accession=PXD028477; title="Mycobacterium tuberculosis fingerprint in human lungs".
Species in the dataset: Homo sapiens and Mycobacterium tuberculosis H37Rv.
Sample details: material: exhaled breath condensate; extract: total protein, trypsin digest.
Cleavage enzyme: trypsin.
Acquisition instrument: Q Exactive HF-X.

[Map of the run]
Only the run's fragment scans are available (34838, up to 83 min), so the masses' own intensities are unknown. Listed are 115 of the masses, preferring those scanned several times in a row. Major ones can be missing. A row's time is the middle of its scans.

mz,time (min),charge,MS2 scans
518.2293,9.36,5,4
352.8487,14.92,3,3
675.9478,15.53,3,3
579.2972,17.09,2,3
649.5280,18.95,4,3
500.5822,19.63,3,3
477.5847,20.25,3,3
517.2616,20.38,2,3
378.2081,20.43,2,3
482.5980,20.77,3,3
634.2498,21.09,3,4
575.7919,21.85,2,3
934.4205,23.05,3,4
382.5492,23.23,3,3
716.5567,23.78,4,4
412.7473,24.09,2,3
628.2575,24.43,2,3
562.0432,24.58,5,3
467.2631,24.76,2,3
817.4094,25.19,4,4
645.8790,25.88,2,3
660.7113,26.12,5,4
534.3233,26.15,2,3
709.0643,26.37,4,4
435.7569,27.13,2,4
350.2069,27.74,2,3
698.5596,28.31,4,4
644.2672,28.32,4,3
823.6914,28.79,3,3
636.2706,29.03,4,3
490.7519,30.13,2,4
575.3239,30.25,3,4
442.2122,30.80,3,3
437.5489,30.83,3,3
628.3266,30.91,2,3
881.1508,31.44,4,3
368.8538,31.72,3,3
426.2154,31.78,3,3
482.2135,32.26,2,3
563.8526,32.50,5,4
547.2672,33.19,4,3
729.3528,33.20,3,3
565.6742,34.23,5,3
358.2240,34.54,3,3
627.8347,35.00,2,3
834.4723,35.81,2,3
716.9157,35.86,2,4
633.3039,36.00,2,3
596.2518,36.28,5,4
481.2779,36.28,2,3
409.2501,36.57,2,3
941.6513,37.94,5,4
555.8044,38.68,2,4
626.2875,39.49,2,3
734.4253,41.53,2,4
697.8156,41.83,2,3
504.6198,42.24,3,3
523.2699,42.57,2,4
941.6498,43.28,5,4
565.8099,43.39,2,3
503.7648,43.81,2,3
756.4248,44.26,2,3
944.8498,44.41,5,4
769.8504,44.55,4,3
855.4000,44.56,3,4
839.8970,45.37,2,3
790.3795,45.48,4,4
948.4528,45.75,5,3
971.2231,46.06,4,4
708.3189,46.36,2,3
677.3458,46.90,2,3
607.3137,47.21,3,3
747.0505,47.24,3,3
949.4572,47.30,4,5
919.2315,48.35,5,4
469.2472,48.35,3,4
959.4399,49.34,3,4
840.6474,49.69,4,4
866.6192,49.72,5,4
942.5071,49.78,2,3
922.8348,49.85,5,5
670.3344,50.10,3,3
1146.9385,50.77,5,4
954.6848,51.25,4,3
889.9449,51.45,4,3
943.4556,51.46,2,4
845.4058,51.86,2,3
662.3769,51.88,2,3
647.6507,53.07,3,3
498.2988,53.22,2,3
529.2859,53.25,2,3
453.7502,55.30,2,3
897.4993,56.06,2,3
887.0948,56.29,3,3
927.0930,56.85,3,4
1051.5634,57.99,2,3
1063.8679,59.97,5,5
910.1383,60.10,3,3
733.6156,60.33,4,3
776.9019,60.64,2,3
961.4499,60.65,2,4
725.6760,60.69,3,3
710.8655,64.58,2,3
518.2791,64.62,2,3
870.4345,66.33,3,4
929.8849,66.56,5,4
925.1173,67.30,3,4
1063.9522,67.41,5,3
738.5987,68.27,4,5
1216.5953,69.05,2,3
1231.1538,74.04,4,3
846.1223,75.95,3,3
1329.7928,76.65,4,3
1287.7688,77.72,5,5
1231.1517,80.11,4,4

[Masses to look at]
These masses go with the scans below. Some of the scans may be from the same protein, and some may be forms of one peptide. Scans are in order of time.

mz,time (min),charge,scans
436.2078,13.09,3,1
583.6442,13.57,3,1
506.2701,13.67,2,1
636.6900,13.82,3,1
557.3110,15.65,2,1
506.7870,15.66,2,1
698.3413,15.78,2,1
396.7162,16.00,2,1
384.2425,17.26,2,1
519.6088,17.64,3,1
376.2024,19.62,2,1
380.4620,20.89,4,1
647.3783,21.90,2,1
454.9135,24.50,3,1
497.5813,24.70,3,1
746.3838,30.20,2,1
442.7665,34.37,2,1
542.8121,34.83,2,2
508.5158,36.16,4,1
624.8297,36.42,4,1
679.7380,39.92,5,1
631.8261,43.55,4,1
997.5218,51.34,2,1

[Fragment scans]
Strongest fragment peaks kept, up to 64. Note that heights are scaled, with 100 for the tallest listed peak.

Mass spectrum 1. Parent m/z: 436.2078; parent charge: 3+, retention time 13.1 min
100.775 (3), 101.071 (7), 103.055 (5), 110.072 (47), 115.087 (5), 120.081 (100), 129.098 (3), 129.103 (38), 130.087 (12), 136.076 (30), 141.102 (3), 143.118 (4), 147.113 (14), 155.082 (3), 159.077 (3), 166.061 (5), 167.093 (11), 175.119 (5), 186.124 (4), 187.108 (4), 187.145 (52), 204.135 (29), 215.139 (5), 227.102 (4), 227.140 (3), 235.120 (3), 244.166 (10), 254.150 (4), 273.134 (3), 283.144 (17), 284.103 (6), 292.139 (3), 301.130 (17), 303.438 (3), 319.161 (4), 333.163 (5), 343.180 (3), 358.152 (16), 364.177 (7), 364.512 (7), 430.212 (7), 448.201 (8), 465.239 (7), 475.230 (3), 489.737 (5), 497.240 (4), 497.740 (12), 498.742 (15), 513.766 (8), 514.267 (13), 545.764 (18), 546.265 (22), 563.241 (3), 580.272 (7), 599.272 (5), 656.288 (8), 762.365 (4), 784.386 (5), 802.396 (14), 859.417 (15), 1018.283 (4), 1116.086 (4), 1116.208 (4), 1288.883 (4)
Best candidate: FYHPEK(cam)EDGK
Estimated confidence: toss-up
Close rivals: FYHPEKE(cam)DGK [long shot]; FYHPE(cam)KEDGK [long shot]
Source protein: Complement C3 (C3, P01024), if the peptide is right
Explained peaks, taking the likeliest candidate: imm(H) (110.07), imm(F) (120.08), y1-H2O (129.10), y1-NH3 (130.09), imm(Y) (136.08), y1 (147.11), y2-H2O (186.12), y2-NH3 (187.11), y2 (204.14), int. PE (227.10), int. HP (235.12), b4^2+ (273.13), a2 (283.14), int. YH (301.13), y3 (319.16), b6^2+ (430.21), b3 (448.20), y8-H2O^2+ (489.74), y8^2+ (498.74), y9^2+ (580.27), b5-H2O (656.29), y6 (762.37), b6 (859.42)

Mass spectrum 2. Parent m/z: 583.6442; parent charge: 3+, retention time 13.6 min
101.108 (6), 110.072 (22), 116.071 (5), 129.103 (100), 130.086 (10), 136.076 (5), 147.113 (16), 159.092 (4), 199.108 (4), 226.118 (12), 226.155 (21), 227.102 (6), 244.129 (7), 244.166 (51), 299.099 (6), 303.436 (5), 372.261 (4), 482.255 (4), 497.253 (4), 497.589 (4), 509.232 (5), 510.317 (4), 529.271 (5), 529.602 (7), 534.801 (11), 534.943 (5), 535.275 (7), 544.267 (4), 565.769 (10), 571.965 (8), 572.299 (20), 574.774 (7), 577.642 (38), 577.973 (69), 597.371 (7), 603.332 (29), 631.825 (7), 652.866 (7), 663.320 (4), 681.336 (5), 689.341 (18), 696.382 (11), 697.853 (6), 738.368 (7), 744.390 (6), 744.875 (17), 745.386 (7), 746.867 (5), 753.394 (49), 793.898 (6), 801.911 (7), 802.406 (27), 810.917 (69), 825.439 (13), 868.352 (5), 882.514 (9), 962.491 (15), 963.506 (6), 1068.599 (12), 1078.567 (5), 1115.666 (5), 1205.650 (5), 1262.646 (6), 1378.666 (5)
Best candidate: KDNSVHWERPQKPK
Estimated confidence: near certain
Source protein: Alpha-2-macroglobulin (A2M, P01023)
Explained peaks: a1 (101.11), imm(H) (110.07), y1-H2O (129.10), y1-NH3 (130.09), y1 (147.11), imm(W) (159.09), b2-H2O (226.12), y2-H2O (226.16), b2-NH3 (227.10), b2 (244.13), y2 (244.17), y3 (372.26), int. RPQK (510.32), y8^2+ (534.80), b5 (544.27), precursor-H2O^3+ (577.64), precursor-NH3^3+ (577.97), y5 (597.37), y9^2+ (603.33), y10^2+ (652.87), b6-H2O (663.32), b6 (681.34), b11^2+ (689.34), y11^2+ (696.38), b12-NH3^2+ (744.88), b12^2+ (753.39), b13^2+ (801.91), y13-NH3^2+ (802.41), y13^2+ (810.92), y7 (882.51), y8 (1068.60), y9 (1205.65)

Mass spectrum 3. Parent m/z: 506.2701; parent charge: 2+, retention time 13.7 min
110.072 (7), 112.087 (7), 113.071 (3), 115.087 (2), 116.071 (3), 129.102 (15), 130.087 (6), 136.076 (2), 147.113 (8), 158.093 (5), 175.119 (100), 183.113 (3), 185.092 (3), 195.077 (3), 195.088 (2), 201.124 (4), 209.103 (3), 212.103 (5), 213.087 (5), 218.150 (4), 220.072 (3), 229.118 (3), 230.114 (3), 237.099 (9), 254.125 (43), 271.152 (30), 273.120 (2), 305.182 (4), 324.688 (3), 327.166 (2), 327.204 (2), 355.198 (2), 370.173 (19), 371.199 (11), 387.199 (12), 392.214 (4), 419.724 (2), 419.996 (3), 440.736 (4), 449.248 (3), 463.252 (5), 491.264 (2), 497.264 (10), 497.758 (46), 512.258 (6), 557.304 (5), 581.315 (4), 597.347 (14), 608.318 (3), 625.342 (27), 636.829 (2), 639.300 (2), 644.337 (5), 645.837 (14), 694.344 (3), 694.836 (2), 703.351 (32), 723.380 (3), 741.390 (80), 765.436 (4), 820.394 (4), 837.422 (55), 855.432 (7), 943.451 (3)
Best candidate: NRPSGIPDR
Estimated confidence: near certain
Source protein: Immunoglobulin lambda variable 3-19 (IGLV3-19, P01714)
Explained peaks: imm(R-NH3) (112.09), y1-NH3 (158.09), y1 (175.12), int. PS (185.09), int. PD (213.09), b2-NH3 (254.13), b2 (271.15), y2-NH3 (273.12), int. PSGI (355.20), y3-NH3 (370.17), y7^2+ (371.20), y3 (387.20), y8-NH3^2+ (440.74), y8^2+ (449.25), precursor-H2O^2+ (497.26), precursor-NH3^2+ (497.76), b5 (512.26), y5 (557.30), a6 (597.35), b6-NH3 (608.32), b6 (625.34), y6 (644.34), y7-H2O (723.38), y7 (741.39), b8-NH3 (820.39), b8 (837.42)

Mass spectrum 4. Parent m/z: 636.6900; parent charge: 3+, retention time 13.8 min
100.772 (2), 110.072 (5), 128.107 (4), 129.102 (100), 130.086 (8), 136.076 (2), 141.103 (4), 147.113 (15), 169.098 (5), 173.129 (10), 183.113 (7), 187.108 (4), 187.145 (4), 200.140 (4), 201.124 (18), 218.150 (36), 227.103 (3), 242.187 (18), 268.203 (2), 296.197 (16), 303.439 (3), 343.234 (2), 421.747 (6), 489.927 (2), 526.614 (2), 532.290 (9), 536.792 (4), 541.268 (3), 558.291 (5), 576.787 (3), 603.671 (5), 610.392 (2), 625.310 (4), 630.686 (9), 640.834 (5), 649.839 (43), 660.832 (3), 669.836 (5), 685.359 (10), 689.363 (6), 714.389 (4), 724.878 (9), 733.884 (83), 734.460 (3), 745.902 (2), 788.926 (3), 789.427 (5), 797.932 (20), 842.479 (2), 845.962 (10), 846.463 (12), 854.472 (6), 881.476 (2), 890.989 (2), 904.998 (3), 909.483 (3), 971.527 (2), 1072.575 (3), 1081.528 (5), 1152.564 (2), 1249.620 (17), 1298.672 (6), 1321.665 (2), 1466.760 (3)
Best candidate: VTIKPAPETEKRPQDAK
Estimated confidence: near certain
Source protein: Complement C3 (C3, P01024)
Explained peaks: y1-H2O (129.10), y1-NH3 (130.09), int. PA-CO (141.10), y1 (147.11), int. PA (169.10), a2 (173.13), b2-H2O (183.11), y2-H2O (200.14), b2 (201.12), y2 (218.15), int. PE (227.10), int. IK (242.19), b3-H2O (296.20), int. TIK (343.23), y7^2+ (421.75), y14^3+ (532.29), y9^2+ (536.79), y5 (558.29), y16^3+ (603.67), b6 (610.39), precursor-H2O^3+ (630.69), y11-H2O^2+ (640.83), y11^2+ (649.84), y12^2+ (685.36), y6 (714.39), y13-H2O^2+ (724.88), y13^2+ (733.88), y14-H2O^2+ (788.93), y14-H2O^2+ iso1 (789.43), y14^2+ (797.93), y7 (842.48), b15^2+ (845.96), b15^2+ iso1 (846.46), y15^2+ (854.47), b16^2+ (881.48), y16^2+ (905.00), y8 (971.53), y9 (1072.58), y11 (1298.67), y13 (1466.76)

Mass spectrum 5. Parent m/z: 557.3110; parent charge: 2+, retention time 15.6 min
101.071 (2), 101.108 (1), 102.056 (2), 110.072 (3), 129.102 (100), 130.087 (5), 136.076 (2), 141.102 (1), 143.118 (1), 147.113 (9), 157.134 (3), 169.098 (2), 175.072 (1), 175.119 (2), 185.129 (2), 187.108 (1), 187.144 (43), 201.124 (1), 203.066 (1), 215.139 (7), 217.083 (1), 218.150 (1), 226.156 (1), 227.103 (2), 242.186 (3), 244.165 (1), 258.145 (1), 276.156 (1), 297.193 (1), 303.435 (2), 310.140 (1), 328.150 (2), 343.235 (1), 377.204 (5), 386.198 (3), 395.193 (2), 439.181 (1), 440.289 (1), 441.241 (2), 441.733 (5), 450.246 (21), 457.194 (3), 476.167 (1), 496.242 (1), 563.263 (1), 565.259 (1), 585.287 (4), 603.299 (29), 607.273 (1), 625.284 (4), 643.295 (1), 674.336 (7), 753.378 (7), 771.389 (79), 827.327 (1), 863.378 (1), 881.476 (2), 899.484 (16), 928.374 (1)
Best candidate: TIKPAPETEK
Estimated confidence: near certain
Source protein: Complement C3 (C3, P01024)
Explained peaks: imm(K) (101.11), imm(E) (102.06), y1-H2O (129.10), y1-NH3 (130.09), int. PA-CO (141.10), y1 (147.11), int. PA (169.10), a2 (187.14), b2 (215.14), int. KP (226.16), int. PE (227.10), int. IK (242.19), y2-H2O (258.15), y2 (276.16), int. KPA (297.19), int. PET-H2O (310.14), int. PET (328.15), b3 (343.24), y3 (377.20), y7^2+ (386.20), int. PAPE (395.19), b4 (440.29), y8-H2O^2+ (441.24), y8-NH3^2+ (441.73), y8^2+ (450.25), int. PETE (457.19), int. PAPET (496.24), y5-H2O (585.29), y5 (603.30), int. PAPETE (625.28), y6 (674.34), y7-H2O (753.38), y7 (771.39), y8-H2O (881.48), y8 (899.48)

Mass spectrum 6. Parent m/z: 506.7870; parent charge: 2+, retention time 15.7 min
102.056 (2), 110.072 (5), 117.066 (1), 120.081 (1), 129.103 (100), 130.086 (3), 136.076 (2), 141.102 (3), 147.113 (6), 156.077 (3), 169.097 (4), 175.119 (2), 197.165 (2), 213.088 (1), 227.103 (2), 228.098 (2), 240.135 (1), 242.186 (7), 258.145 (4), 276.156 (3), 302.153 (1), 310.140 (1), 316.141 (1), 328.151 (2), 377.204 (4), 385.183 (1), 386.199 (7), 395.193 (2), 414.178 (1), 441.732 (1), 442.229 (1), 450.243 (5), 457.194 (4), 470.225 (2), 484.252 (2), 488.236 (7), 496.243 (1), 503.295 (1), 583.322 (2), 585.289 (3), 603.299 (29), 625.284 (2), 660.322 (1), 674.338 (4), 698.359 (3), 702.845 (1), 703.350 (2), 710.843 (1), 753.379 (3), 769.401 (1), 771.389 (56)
Compared with scan 5, the neutral mass is about 101.05 Da lighter. Shared peaks include scan 5's y1, y2, y3, y5, y6, y7, y7^2+ and y8^2+. Shifted by that mass: scan 5's b3 to 242.19 (b2 here).
Best candidate: IKPAPETEK
Estimated confidence: near certain
Source protein: Complement C3 (C3, P01024)
Explained peaks: imm(E) (102.06), y1-H2O (129.10), y1-NH3 (130.09), int. PA-CO (141.10), y1 (147.11), int. PA (169.10), int. PE (227.10), b2 (242.19), y2-H2O (258.15), y2 (276.16), y5^2+ (302.15), int. PET-H2O (310.14), int. PET (328.15), y3 (377.20), y7^2+ (386.20), int. PAPE (395.19), y8-NH3^2+ (441.73), y8^2+ (450.24), int. PETE (457.19), y4-H2O (488.24), int. PAPET (496.24), y5-H2O (585.29), y5 (603.30), int. PAPETE (625.28), y6 (674.34), y7-H2O (753.38), y7 (771.39)

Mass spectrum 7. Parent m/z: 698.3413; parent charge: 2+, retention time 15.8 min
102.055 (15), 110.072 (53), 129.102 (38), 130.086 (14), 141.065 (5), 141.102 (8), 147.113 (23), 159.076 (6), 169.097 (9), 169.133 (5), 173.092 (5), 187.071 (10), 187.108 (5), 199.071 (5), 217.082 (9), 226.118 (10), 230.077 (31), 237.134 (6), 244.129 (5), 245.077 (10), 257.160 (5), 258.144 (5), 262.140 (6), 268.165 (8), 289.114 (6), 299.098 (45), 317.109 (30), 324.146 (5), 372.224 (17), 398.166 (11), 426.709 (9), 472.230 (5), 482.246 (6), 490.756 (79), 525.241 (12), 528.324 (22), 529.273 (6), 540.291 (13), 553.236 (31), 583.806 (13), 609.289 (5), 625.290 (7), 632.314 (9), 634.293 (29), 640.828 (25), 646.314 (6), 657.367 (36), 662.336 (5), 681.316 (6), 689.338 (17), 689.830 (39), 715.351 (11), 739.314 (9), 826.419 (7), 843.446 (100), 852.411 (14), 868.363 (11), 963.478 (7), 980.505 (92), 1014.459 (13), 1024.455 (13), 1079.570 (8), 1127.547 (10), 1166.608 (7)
Best candidate: DNSVHWERPQK
Estimated confidence: near certain
Source protein: Alpha-2-macroglobulin (A2M, P01023)
Explained peaks: imm(E) (102.06), imm(H) (110.07), y1-H2O (129.10), y1-NH3 (130.09), y1 (147.11), int. SV-H2O (169.10), int. SV (187.11), int. PQ (226.12), b2 (230.08), int. VH (237.13), y2-H2O (257.16), y2-NH3 (258.14), a3 (289.11), b3-H2O (299.10), b3 (317.11), int. HW (324.15), y3 (372.22), b4-H2O (398.17), int. WER (472.23), y7-NH3^2+ (482.25), y7^2+ (490.76), a5 (525.24), y4 (528.32), y8^2+ (540.29), b5 (553.24), y9^2+ (583.81), int. HWER (609.29), b10^2+ (625.29), y10-NH3^2+ (632.31), y10^2+ (640.83), y5 (657.37), precursor-H2O^2+ (689.34), precursor-NH3^2+ (689.83), b6 (739.31), y6-NH3 (826.42), y6 (843.45), b7 (868.36), y7-NH3 (963.48), y7 (980.51), b8 (1024.46), y8 (1079.57), y9 (1166.61)

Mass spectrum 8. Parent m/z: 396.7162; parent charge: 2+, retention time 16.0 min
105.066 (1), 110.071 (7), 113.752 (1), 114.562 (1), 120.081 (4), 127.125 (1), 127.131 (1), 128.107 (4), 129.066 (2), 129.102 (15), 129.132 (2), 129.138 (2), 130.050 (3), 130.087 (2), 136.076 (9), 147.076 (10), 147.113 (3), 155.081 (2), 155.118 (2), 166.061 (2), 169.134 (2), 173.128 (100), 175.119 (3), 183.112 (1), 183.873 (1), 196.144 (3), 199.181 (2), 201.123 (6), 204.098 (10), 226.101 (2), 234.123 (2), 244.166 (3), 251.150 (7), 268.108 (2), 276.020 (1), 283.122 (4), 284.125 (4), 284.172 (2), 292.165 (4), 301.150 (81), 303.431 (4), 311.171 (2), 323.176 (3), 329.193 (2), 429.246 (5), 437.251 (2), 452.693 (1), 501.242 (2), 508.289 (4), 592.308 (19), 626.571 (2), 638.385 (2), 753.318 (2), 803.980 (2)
Best candidate: SIYKPGQ
Estimated confidence: near certain
Source protein: Alpha-2-macroglobulin (A2M, P01023)
Explained peaks: y1-H2O (129.07), y1-NH3 (130.05), imm(Y) (136.08), y1 (147.08), int. PG (155.08), a2 (173.13), b2-H2O (183.11), b2 (201.12), y2 (204.10), y3-NH3 (284.13), int. YK (292.17), y3 (301.15), y4 (429.25), y5 (592.31)

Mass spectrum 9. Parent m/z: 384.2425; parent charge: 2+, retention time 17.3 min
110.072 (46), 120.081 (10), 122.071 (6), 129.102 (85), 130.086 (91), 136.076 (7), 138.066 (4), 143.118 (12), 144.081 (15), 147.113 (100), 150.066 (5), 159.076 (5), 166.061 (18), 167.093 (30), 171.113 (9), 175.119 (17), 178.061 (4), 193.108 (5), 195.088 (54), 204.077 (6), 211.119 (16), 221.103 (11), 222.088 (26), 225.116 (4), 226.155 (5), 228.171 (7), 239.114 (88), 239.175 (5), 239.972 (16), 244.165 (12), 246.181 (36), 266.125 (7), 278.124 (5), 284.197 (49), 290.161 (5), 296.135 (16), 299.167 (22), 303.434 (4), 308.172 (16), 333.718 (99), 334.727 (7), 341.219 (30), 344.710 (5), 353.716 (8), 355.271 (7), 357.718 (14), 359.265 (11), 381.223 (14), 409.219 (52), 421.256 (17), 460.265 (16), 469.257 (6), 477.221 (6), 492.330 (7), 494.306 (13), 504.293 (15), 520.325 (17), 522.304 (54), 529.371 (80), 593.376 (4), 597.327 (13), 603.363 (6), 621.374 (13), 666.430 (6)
Best candidate: THGLLVK
Estimated confidence: near certain
Source protein: Alpha-2-macroglobulin (A2M, P01023)
Explained peaks: imm(H) (110.07), y1-H2O (129.10), y1-NH3 (130.09), int. GL-CO (143.12), y1 (147.11), int. HG-CO (167.09), int. GL (171.11), int. HG (195.09), a2 (211.12), b2-H2O (221.10), y2-H2O (228.17), b2 (239.11), y2 (246.18), b3-H2O (278.12), int. GLL (284.20), b3 (296.14), int. HGL (308.17), y6^2+ (333.72), y3 (359.27), a4 (381.22), b4 (409.22), int. HGLL (421.26), a5 (494.31), b5-H2O (504.29), b5 (522.30), y5 (529.37), a6 (593.38), b6-H2O (603.36), b6 (621.37), y6 (666.43)

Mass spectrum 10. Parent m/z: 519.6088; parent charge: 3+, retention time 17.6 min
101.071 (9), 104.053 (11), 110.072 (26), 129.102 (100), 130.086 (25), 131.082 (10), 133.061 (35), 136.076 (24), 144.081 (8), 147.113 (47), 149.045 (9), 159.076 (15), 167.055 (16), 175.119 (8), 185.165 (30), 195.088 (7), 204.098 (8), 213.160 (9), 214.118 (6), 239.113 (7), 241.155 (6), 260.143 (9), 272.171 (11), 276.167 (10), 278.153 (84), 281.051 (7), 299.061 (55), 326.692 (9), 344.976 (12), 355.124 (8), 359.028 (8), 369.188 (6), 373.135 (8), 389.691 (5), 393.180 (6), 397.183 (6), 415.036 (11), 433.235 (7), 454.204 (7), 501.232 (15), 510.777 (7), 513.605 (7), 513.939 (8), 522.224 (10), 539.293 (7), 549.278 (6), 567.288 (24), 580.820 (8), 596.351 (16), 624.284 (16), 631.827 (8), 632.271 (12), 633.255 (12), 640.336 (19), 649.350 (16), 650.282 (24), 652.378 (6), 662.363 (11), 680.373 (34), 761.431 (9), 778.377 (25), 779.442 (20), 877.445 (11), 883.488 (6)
Best candidate: TGTHGLLVKQEDMK
Estimated confidence: near certain
Source protein: Alpha-2-macroglobulin (A2M, P01023)
Explained peaks: imm(Q) (101.07), imm(M) (104.05), imm(H) (110.07), y1-H2O (129.10), y1-NH3 (130.09), a2 (131.08), y1 (147.11), b2 (159.08), int. LV-CO (185.17), int. HG (195.09), int. LV (213.16), int. TH (239.11), y2-H2O (260.14), y2 (278.15), int. QED-H2O (355.12), a4 (369.19), int. QED (373.14), y6^2+ (389.69), y3 (393.18), b4 (397.18), y11^3+ (433.24), b5 (454.20), int. KQED (501.23), precursor-H2O^3+ (513.61), precursor-H2O^3+ iso1 (513.94), y4 (522.22), a6 (539.29), b6-H2O (549.28), b6 (567.29), y10^2+ (580.82), b12-NH3^2+ (631.83), y5-H2O (632.27), y5-NH3 (633.26), b12^2+ (640.34), y11^2+ (649.35), y5 (650.28), a7 (652.38), b7-H2O (662.36), b7 (680.37), b8-H2O (761.43), y6 (778.38), b8 (779.44), y7 (877.45)

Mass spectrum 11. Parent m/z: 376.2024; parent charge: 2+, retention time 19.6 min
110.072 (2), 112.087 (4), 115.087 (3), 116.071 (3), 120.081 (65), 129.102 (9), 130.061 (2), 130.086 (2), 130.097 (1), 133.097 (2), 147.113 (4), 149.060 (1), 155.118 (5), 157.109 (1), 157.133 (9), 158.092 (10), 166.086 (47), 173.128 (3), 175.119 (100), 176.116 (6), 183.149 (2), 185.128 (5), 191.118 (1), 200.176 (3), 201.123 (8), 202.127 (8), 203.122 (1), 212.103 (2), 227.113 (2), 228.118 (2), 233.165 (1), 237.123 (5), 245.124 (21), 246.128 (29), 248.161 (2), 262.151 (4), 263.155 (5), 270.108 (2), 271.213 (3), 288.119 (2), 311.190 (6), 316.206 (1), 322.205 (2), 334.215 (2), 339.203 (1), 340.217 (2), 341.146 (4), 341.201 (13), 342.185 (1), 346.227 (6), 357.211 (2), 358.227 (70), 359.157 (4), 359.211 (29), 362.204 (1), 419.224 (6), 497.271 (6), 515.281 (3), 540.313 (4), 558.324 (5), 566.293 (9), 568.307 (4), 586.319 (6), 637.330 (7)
Best candidate: KVEGTAF
Estimated confidence: likely
Source protein: Complement C3 (C3, P01024), if the peptide is right
Explained peaks: imm(F) (120.08), y1 (166.09), a2 (200.18), y2 (237.12), int. EGT-H2O (270.11), int. EGT (288.12), b3-H2O (339.20), b3 (357.21), int. EGTA (359.16), b5-H2O (497.27), b5 (515.28), a6 (558.32), b6-H2O (568.31), b6 (586.32)

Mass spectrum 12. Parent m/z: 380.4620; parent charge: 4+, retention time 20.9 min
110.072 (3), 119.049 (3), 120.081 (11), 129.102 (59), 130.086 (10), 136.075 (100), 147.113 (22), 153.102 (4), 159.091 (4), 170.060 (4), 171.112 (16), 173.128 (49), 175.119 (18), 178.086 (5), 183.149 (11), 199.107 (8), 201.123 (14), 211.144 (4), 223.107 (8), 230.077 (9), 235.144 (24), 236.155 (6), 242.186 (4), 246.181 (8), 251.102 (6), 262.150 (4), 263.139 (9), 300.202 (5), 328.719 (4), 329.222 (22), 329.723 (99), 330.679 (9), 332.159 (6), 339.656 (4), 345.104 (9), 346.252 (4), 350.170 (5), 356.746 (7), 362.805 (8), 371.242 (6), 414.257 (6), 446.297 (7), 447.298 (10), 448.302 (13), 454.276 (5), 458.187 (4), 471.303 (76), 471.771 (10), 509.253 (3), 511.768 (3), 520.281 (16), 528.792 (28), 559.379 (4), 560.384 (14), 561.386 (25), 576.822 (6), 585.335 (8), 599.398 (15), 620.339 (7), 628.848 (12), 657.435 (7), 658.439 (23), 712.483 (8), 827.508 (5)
Best candidate: VYSLNDDLKPAKR
Estimated confidence: near certain
Source protein: Complement C5 (C5, P01031)
Explained peaks: imm(Y) (136.08), int. SL-CO (173.13), y1 (175.12), int. SL (201.12), int. YS-CO (223.11), int. ND (230.08), a2 (235.14), y4^2+ (236.16), int. LK (242.19), int. YS (251.10), b2 (263.14), y5^2+ (300.20), b3-H2O (332.16), int. NDD (345.10), b3 (350.17), y6^2+ (356.75), y7^2+ (414.26), y4-NH3 (454.28), int. LNDD (458.19), y4 (471.30), y8^2+ (471.77), y9-NH3^2+ (520.28), y9^2+ (528.79), y10-NH3^2+ (576.82), y10^2+ (585.34), y5 (599.40), y11-NH3^2+ (620.34), y11^2+ (628.85), y6 (712.48), y7 (827.51)

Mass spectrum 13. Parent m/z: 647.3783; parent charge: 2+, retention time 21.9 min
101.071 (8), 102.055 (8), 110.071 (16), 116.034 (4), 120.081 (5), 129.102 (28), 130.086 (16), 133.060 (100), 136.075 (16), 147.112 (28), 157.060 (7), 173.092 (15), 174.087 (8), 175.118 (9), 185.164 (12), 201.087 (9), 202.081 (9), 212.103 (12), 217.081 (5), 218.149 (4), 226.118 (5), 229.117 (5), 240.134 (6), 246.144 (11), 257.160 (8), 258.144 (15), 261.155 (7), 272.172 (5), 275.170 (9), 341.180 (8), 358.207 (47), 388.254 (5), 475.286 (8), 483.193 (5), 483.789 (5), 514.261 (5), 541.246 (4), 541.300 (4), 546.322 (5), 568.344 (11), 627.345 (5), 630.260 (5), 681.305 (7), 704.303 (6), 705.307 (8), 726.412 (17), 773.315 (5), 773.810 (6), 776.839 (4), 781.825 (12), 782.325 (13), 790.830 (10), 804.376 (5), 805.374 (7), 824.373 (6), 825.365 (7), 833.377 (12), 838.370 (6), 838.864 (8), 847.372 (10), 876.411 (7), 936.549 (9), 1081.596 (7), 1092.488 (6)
Best candidate: LVDGK(cam)GVPIPNK
Estimated confidence: likely
Source protein: Alpha-2-macroglobulin (A2M, P01023) (or a close relative), if the peptide is right
Explained peaks: y1-H2O (129.10), y1-NH3 (130.09), y1 (147.11), a2 (185.16), y2 (261.16), y3-NH3 (341.18), y3 (358.21), y9^2+ (483.79), y10^2+ (541.30), y5 (568.34), b6 (627.35), b7 (726.41), b9 (936.55), y10 (1081.60)

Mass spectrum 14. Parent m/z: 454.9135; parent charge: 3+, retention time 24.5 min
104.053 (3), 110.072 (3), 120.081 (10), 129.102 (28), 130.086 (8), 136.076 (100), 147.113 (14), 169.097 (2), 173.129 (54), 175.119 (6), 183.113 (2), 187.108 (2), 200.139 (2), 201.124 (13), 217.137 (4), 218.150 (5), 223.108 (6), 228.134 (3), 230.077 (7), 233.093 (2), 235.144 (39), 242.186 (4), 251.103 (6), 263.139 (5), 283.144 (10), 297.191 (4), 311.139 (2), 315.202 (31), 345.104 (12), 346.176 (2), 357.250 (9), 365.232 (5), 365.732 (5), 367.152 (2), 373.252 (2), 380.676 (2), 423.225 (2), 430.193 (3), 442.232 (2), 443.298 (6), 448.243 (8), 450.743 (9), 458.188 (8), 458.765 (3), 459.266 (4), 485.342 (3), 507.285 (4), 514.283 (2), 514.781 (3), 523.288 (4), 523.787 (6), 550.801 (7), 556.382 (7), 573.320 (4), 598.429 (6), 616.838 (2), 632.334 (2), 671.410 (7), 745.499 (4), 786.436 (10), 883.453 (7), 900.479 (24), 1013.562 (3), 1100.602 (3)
Compared with scan 12, the neutral mass is about 156.10 Da lighter. Shared peaks include that scan's b2. Shifted by that mass, divided by the ion's charge: that scan's y4 to 315.20 (y3 here), y5 to 443.30 (y4 here), y6 to 556.38 (y5 here), y7 to 671.41 (y6 here), y9^2+ to 450.74 (y8^2+ here).
Best candidate: VYSLNDDLKPAK
Estimated confidence: near certain
Source protein: Complement C5 (C5, P01031)
Explained peaks: y1-H2O (129.10), y1-NH3 (130.09), imm(Y) (136.08), y1 (147.11), int. PA (169.10), y2-H2O (200.14), y2-NH3 (201.12), y2 (218.15), int. YS-CO (223.11), int. LN (228.13), int. ND (230.08), int. YS-H2O (233.09), a2 (235.14), int. LK (242.19), int. YS (251.10), b2 (263.14), y3-H2O (297.19), y3 (315.20), int. NDD (345.10), int. SLND (430.19), y8-NH3^2+ (442.23), y4 (443.30), y8^2+ (450.74), int. LNDD (458.19), y9^2+ (507.29), y10^2+ (550.80), y5 (556.38), y11^2+ (632.33), y6 (671.41), y7 (786.44), y8-NH3 (883.45), y8 (900.48), y9 (1013.56), y10 (1100.60)

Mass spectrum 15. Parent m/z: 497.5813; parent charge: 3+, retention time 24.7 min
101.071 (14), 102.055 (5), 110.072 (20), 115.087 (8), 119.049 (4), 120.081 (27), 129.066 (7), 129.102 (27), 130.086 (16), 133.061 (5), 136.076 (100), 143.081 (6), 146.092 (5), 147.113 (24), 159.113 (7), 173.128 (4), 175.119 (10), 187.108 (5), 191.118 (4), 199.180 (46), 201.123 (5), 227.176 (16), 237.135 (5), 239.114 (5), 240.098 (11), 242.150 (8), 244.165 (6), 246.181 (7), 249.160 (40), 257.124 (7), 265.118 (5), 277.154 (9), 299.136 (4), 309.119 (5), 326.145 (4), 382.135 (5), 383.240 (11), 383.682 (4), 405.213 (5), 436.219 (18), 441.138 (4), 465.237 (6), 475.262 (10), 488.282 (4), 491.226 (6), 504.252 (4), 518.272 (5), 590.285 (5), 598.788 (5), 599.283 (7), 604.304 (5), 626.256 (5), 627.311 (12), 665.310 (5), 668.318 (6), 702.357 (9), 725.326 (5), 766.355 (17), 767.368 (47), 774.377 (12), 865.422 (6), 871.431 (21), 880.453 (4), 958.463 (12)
Best candidate: GQ(-nh3)GTLSVVTM(ox)YHAK
Estimated confidence: long shot
Source protein: Complement C3 (C3, P01024), if the peptide is right
Explained peaks: imm(H) (110.07), y1-H2O (129.10), y1-NH3 (130.09), imm(Y) (136.08), y1 (147.11), y2-NH3 (201.12), b4-H2O (309.12), y6^2+ (383.68), y4 (518.27), y5 (665.31), y6-CH4SO (702.36), y6 (766.36), y7 (865.42)

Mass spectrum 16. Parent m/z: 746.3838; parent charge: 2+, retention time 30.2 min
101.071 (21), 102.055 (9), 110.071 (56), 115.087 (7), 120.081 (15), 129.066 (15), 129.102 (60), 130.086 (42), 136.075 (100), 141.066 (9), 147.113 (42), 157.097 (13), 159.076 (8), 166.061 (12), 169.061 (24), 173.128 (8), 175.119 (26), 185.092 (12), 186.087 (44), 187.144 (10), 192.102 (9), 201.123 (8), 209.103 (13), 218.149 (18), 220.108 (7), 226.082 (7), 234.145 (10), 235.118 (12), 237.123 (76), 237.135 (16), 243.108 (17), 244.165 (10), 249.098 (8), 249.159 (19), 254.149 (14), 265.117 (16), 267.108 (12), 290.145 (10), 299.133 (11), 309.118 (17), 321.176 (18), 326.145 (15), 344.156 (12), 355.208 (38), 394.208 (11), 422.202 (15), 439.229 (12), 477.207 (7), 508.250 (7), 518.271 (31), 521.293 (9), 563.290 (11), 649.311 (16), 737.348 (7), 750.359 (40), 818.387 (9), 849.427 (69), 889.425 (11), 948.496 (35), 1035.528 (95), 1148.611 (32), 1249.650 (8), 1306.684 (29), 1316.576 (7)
Best candidate: GQGTLSVVTMYHAK
Estimated confidence: near certain
Source protein: Complement C3 (C3, P01024)
Explained peaks: imm(Q) (101.07), imm(H) (110.07), y1-H2O (129.10), y1-NH3 (130.09), imm(Y) (136.08), int. GT-H2O (141.07), y1 (147.11), int. GT (159.08), b2-NH3 (169.06), b2 (186.09), y2-NH3 (201.12), int. HA (209.10), y2 (218.15), b3-NH3 (226.08), b3 (243.11), b4-H2O (326.15), b4 (344.16), y3 (355.21), b5-H2O (439.23), y4 (518.27), y5 (649.31), y6 (750.36), y7 (849.43), y8 (948.50), y9 (1035.53), y10 (1148.61), y11 (1249.65), y12 (1306.68)

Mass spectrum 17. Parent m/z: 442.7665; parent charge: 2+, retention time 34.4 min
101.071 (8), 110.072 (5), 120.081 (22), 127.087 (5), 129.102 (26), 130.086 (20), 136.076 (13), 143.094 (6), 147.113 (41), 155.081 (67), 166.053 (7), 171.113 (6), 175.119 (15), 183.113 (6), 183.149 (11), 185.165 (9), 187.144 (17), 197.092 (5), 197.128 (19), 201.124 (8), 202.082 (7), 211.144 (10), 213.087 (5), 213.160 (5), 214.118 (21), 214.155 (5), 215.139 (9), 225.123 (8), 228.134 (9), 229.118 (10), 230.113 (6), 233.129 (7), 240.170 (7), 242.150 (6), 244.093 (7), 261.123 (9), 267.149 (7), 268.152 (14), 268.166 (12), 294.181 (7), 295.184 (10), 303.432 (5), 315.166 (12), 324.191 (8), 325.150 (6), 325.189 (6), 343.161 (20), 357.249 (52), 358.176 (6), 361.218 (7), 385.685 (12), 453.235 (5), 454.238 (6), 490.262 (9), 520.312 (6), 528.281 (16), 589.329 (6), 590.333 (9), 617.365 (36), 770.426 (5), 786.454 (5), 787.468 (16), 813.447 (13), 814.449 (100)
Best candidate: PGIPYPIK
Estimated confidence: near certain
Source protein: Complement C5 (C5, P01031)
Explained peaks: a2 (127.09), y1-H2O (129.10), y1-NH3 (130.09), imm(Y) (136.08), y1 (147.11), b2 (155.08), a3 (240.17), b3 (268.17), y3 (357.25), int. PYP (358.18), y4 (520.31), b5 (528.28), y5 (617.37), y7 (787.47)

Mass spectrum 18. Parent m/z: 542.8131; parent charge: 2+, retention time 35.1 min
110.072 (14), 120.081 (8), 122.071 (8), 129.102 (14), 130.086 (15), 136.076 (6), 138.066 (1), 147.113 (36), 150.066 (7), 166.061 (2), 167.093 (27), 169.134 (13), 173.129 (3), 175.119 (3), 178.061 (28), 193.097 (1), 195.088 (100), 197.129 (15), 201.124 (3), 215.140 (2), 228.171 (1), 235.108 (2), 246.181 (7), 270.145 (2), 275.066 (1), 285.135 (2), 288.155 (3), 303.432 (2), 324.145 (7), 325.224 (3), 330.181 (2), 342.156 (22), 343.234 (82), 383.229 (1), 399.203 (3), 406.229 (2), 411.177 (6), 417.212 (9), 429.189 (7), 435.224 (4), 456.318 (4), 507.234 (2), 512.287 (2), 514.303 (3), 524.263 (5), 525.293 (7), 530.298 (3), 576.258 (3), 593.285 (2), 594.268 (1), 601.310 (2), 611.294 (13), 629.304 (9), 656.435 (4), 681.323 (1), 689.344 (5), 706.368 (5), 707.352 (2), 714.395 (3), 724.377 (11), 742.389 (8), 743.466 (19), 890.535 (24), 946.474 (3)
Best candidate: GHFSISIPVK
Estimated confidence: near certain
Source protein: Alpha-2-macroglobulin (A2M, P01023)
Explained peaks: imm(H) (110.07), imm(F) (120.08), y1-H2O (129.10), y1-NH3 (130.09), y1 (147.11), a2 (167.09), int. PV-CO (169.13), int. SI-CO (173.13), b2 (195.09), int. PV (197.13), int. SI (201.12), y2-H2O (228.17), int. FS (235.11), y2 (246.18), int. SIS-H2O (270.15), int. HF (285.14), int. SIS (288.16), b3-H2O (324.15), y3-H2O (325.22), b3 (342.16), y3 (343.23), b4-H2O (411.18), b4 (429.19), int. FSIS (435.22), y4 (456.32), y9^2+ (514.30), b5-H2O (524.26), a6 (601.31), b6-H2O (611.29), b6 (629.30), y6 (656.44), a7 (714.40), b7-H2O (724.38), b7 (742.39), y7 (743.47), y8 (890.54)

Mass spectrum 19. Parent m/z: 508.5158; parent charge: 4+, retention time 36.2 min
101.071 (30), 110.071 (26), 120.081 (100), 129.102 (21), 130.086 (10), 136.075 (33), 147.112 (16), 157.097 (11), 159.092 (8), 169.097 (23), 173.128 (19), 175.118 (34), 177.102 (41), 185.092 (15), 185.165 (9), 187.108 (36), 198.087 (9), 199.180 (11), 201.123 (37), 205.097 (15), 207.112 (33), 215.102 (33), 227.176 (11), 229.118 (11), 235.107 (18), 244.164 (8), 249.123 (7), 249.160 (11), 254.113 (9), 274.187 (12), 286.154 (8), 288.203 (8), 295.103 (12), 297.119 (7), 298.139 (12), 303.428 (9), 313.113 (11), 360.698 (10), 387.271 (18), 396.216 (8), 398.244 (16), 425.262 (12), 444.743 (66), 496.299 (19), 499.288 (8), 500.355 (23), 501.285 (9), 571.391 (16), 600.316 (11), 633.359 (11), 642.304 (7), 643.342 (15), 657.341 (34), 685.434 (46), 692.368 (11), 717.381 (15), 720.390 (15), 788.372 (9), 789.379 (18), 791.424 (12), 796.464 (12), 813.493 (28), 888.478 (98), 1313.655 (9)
Best candidate: VDLSFSPSQS(-h2o)LPASHAHLR
Estimated confidence: toss-up
Close rivals: VDLSFSPS(-h2o)QSLPASHAHLR [toss-up]
Source protein: Alpha-2-macroglobulin (A2M, P01023)
Explained peaks, taking the likeliest candidate: imm(Q) (101.07), imm(H) (110.07), imm(F) (120.08), int. SP-CO (157.10), int. PA (169.10), int. LS-CO (173.13), y1 (175.12), int. SP (185.09), a2 (187.11), int. QS(-h2o) (198.09), int. LS (201.12), int. SF-CO (207.11), b2 (215.10), int. DL (229.12), int. SF (235.11), y2 (288.20), y6^2+ (360.70), y7^2+ (396.22), y3 (425.26), y8^2+ (444.74), y4 (496.30), y9^2+ (501.29), y5 (633.36), y12^2+ (643.34), y6 (720.39), y7 (791.42), y8 (888.48)

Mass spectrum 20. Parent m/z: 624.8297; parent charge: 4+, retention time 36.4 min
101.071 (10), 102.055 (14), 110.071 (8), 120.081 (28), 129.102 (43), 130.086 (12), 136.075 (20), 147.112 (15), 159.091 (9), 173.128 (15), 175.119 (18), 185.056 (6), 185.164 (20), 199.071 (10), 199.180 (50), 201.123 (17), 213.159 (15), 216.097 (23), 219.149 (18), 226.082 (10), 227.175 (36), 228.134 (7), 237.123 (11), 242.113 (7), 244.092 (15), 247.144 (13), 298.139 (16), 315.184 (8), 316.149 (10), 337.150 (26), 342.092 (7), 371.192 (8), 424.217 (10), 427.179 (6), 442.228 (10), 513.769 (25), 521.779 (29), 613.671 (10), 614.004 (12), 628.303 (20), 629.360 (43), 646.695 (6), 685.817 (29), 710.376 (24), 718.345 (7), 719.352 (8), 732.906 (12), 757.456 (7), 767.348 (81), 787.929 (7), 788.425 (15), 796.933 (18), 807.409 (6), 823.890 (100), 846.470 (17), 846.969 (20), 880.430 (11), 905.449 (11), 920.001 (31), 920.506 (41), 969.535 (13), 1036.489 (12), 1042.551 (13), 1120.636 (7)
Best candidate: NEDSLVFVQTDKSIYKPGQTVK
Estimated confidence: near certain
Source protein: Alpha-2-macroglobulin (A2M, P01023)
Explained peaks: imm(Q) (101.07), imm(E) (102.06), imm(F) (120.08), y1-H2O (129.10), y1-NH3 (130.09), imm(Y) (136.08), y1 (147.11), a2 (216.10), b2-H2O (226.08), b2 (244.09), int. DSL-H2O (298.14), y6^2+ (315.18), int. DSL (316.15), b3-NH3 (342.09), y16^3+ (613.67), y16^3+ iso1 (614.00), y6 (629.36), y17^3+ (646.70), y13^2+ (732.91), y7 (757.46), y14-H2O^2+ (787.93), y14-NH3^2+ (788.43), y14^2+ (796.93), y15^2+ (846.47), y15^2+ iso1 (846.97), y16^2+ (920.00), y16^2+ iso1 (920.51), y17^2+ (969.54), y10 (1120.64)

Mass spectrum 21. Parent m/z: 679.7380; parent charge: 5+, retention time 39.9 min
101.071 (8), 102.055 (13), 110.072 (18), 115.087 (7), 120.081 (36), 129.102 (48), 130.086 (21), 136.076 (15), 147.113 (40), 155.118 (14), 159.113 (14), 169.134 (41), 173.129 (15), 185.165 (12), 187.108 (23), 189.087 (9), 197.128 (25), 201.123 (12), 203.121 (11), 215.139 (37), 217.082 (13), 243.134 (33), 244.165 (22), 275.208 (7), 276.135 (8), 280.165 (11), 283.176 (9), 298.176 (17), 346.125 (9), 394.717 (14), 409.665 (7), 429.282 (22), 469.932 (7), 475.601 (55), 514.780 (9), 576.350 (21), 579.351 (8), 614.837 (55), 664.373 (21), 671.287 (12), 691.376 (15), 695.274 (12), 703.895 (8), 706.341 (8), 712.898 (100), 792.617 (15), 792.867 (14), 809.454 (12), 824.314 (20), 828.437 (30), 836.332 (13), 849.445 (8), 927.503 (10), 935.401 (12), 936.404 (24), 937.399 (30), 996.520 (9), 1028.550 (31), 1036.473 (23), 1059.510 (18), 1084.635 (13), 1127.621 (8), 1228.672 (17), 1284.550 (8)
Best candidate: LESEETM(ox)VLEAHDAQGDVPVTVTVHDFPGKK
Estimated confidence: near certain
Source protein: Complement C3 (C3, P01024)
Explained peaks: imm(Q) (101.07), imm(E) (102.06), imm(H) (110.07), imm(F) (120.08), y1-H2O (129.10), y1-NH3 (130.09), y1 (147.11), int. VP-CO (169.13), int. VT-CO (173.13), int. ES-CO (189.09), int. VP (197.13), int. VT (201.12), a2 (215.14), int. ES (217.08), b2 (243.13), y2 (275.21), y5-NH3^2+ (280.17), int. PGK (283.18), int. PVT (298.18), int. ESE (346.13), y4 (429.28), y13^3+ (475.60), y9^2+ (514.78), y5 (576.35), y11^2+ (614.84), y12^2+ (664.37), b6-H2O (671.29), y6 (691.38), y13-H2O^2+ (703.90), y13^2+ (712.90), y7 (828.44), b7 (836.33), y8 (927.50), b8 (935.40), b17^2+ (936.40), y19-H2O^2+ (996.52), y9 (1028.55), y10 (1127.62), y11 (1228.67)

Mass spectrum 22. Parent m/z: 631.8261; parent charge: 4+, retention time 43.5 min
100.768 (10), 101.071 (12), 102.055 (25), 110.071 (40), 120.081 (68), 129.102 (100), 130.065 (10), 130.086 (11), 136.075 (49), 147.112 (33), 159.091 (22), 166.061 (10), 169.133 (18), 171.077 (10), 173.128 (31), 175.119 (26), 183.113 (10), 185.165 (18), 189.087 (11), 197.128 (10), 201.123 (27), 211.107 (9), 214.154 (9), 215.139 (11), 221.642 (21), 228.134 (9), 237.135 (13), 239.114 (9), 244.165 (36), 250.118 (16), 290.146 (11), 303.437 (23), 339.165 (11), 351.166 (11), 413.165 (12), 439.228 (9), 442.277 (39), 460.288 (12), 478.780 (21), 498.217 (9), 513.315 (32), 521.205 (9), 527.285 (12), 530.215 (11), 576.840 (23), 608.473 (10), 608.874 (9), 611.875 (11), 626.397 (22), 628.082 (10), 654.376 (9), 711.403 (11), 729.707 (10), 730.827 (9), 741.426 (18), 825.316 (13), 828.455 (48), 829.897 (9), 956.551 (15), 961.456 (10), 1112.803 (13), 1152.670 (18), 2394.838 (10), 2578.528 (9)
Best candidate: (pyro)-QEDM(ox)KGHFSISIPVKSDIAPVAR
Estimated confidence: very likely
Source protein: Alpha-2-macroglobulin (A2M, P01023)
Explained peaks: imm(Q) (101.07), imm(E) (102.06), imm(H) (110.07), imm(F) (120.08), y1 (175.12), y4^2+ (221.64), b7^2+ (413.17), y4 (442.28), y9^2+ (478.78), y5 (513.32), b9-H2O^2+ (521.21), int. PVKSD (527.29), b9^2+ (530.22), y11^2+ (576.84), y6 (626.40), y7 (741.43), b7 (825.32), y8 (828.46), y9 (956.55), y11 (1152.67)

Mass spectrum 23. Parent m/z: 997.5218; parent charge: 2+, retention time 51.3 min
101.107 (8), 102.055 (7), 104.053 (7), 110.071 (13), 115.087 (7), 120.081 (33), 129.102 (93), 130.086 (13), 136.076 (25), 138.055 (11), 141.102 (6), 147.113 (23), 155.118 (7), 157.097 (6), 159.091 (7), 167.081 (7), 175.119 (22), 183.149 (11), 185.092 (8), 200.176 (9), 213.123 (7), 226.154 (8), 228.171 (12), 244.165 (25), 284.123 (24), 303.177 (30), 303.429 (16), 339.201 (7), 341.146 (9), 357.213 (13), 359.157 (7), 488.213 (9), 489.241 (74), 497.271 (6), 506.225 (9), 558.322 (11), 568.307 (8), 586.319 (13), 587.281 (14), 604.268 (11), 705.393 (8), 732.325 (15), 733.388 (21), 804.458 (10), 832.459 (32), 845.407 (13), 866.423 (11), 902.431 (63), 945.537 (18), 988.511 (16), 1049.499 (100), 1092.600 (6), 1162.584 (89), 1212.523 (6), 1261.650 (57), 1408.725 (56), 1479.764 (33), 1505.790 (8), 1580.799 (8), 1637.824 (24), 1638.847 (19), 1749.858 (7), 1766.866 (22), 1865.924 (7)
Best candidate: KVEGTAFVIFGIQDGEQR
Estimated confidence: near certain
Source protein: Complement C3 (C3, P01024)
Explained peaks: a1 (101.11), imm(E) (102.06), imm(F) (120.08), y1 (175.12), a2 (200.18), b2 (228.17), y2 (303.18), b3-H2O (339.20), b3 (357.21), int. EGTA (359.16), y4 (489.24), b5-H2O (497.27), a6 (558.32), b6-H2O (568.31), b6 (586.32), y5 (604.27), a7 (705.39), y6 (732.33), b7 (733.39), a8 (804.46), b8 (832.46), y7 (845.41), y8 (902.43), b9 (945.54), precursor-H2O^2+ (988.51), y9 (1049.50), b10 (1092.60), y10 (1162.58), y11 (1261.65), y12 (1408.73), y13 (1479.76), b14 (1505.79), y14 (1580.80), y15 (1637.82), y16-NH3 (1749.86), y16 (1766.87), y17 (1865.92)

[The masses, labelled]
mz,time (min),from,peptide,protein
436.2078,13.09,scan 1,FYHPEK(cam)EDGK (only a guess),"C3, if the peptide is right"
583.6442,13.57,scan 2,KDNSVHWERPQKPK,A2M
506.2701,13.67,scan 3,NRPSGIPDR,IGLV3-19
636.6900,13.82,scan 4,VTIKPAPETEKRPQDAK,C3
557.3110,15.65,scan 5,TIKPAPETEK,C3
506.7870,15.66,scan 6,IKPAPETEK,C3
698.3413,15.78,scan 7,DNSVHWERPQK,A2M
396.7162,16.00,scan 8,SIYKPGQ,A2M
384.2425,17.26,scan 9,THGLLVK,A2M
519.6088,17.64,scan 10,TGTHGLLVKQEDMK,A2M
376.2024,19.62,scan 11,KVEGTAF (uncertain),"C3, if the peptide is right"
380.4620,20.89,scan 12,VYSLNDDLKPAKR,C5
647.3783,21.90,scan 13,LVDGK(cam)GVPIPNK (uncertain),"A2M (or a close relative), if the peptide is right"
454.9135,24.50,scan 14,VYSLNDDLKPAK,C5
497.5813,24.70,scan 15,GQ(-nh3)GTLSVVTM(ox)YHAK (only a guess),"C3, if the peptide is right"
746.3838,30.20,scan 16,GQGTLSVVTMYHAK,C3
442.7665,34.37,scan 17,PGIPYPIK,C5
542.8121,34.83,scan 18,GHFSISIPVK,A2M
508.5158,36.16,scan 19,VDLSFSPSQS(-h2o)LPASHAHLR (site uncertain),A2M
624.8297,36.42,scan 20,NEDSLVFVQTDKSIYKPGQTVK,A2M
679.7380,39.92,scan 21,LESEETM(ox)VLEAHDAQGDVPVTVTVHDFPGKK,C3
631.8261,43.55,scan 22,(pyro)-QEDM(ox)KGHFSISIPVKSDIAPVAR,A2M
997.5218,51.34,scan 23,KVEGTAFVIFGIQDGEQR,C3

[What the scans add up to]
- Scans 2, 7, 8, 9, 10, 18, 19, 20 and 22: 9 peptides of Alpha-2-macroglobulin (A2M, P01023). These scans cover residues 124-145, 508-539, 568-586 and 1177-1190 of its 1474 residues. Scan 13 may belong here too.
- Scans 4, 5, 6, 16, 21 and 23: 6 peptides of Complement C3 (C3, P01024). These scans cover residues 36-66, 264-281, 1338-1351 and 1365-1381 of its 1663 residues. Scans 1, 11 and 15 may belong here too.
- Scans 12, 14 and 17: 3 peptides of Complement C5 (C5, P01031). These scans cover residues 145-157 and 365-372 of its 1676 residues.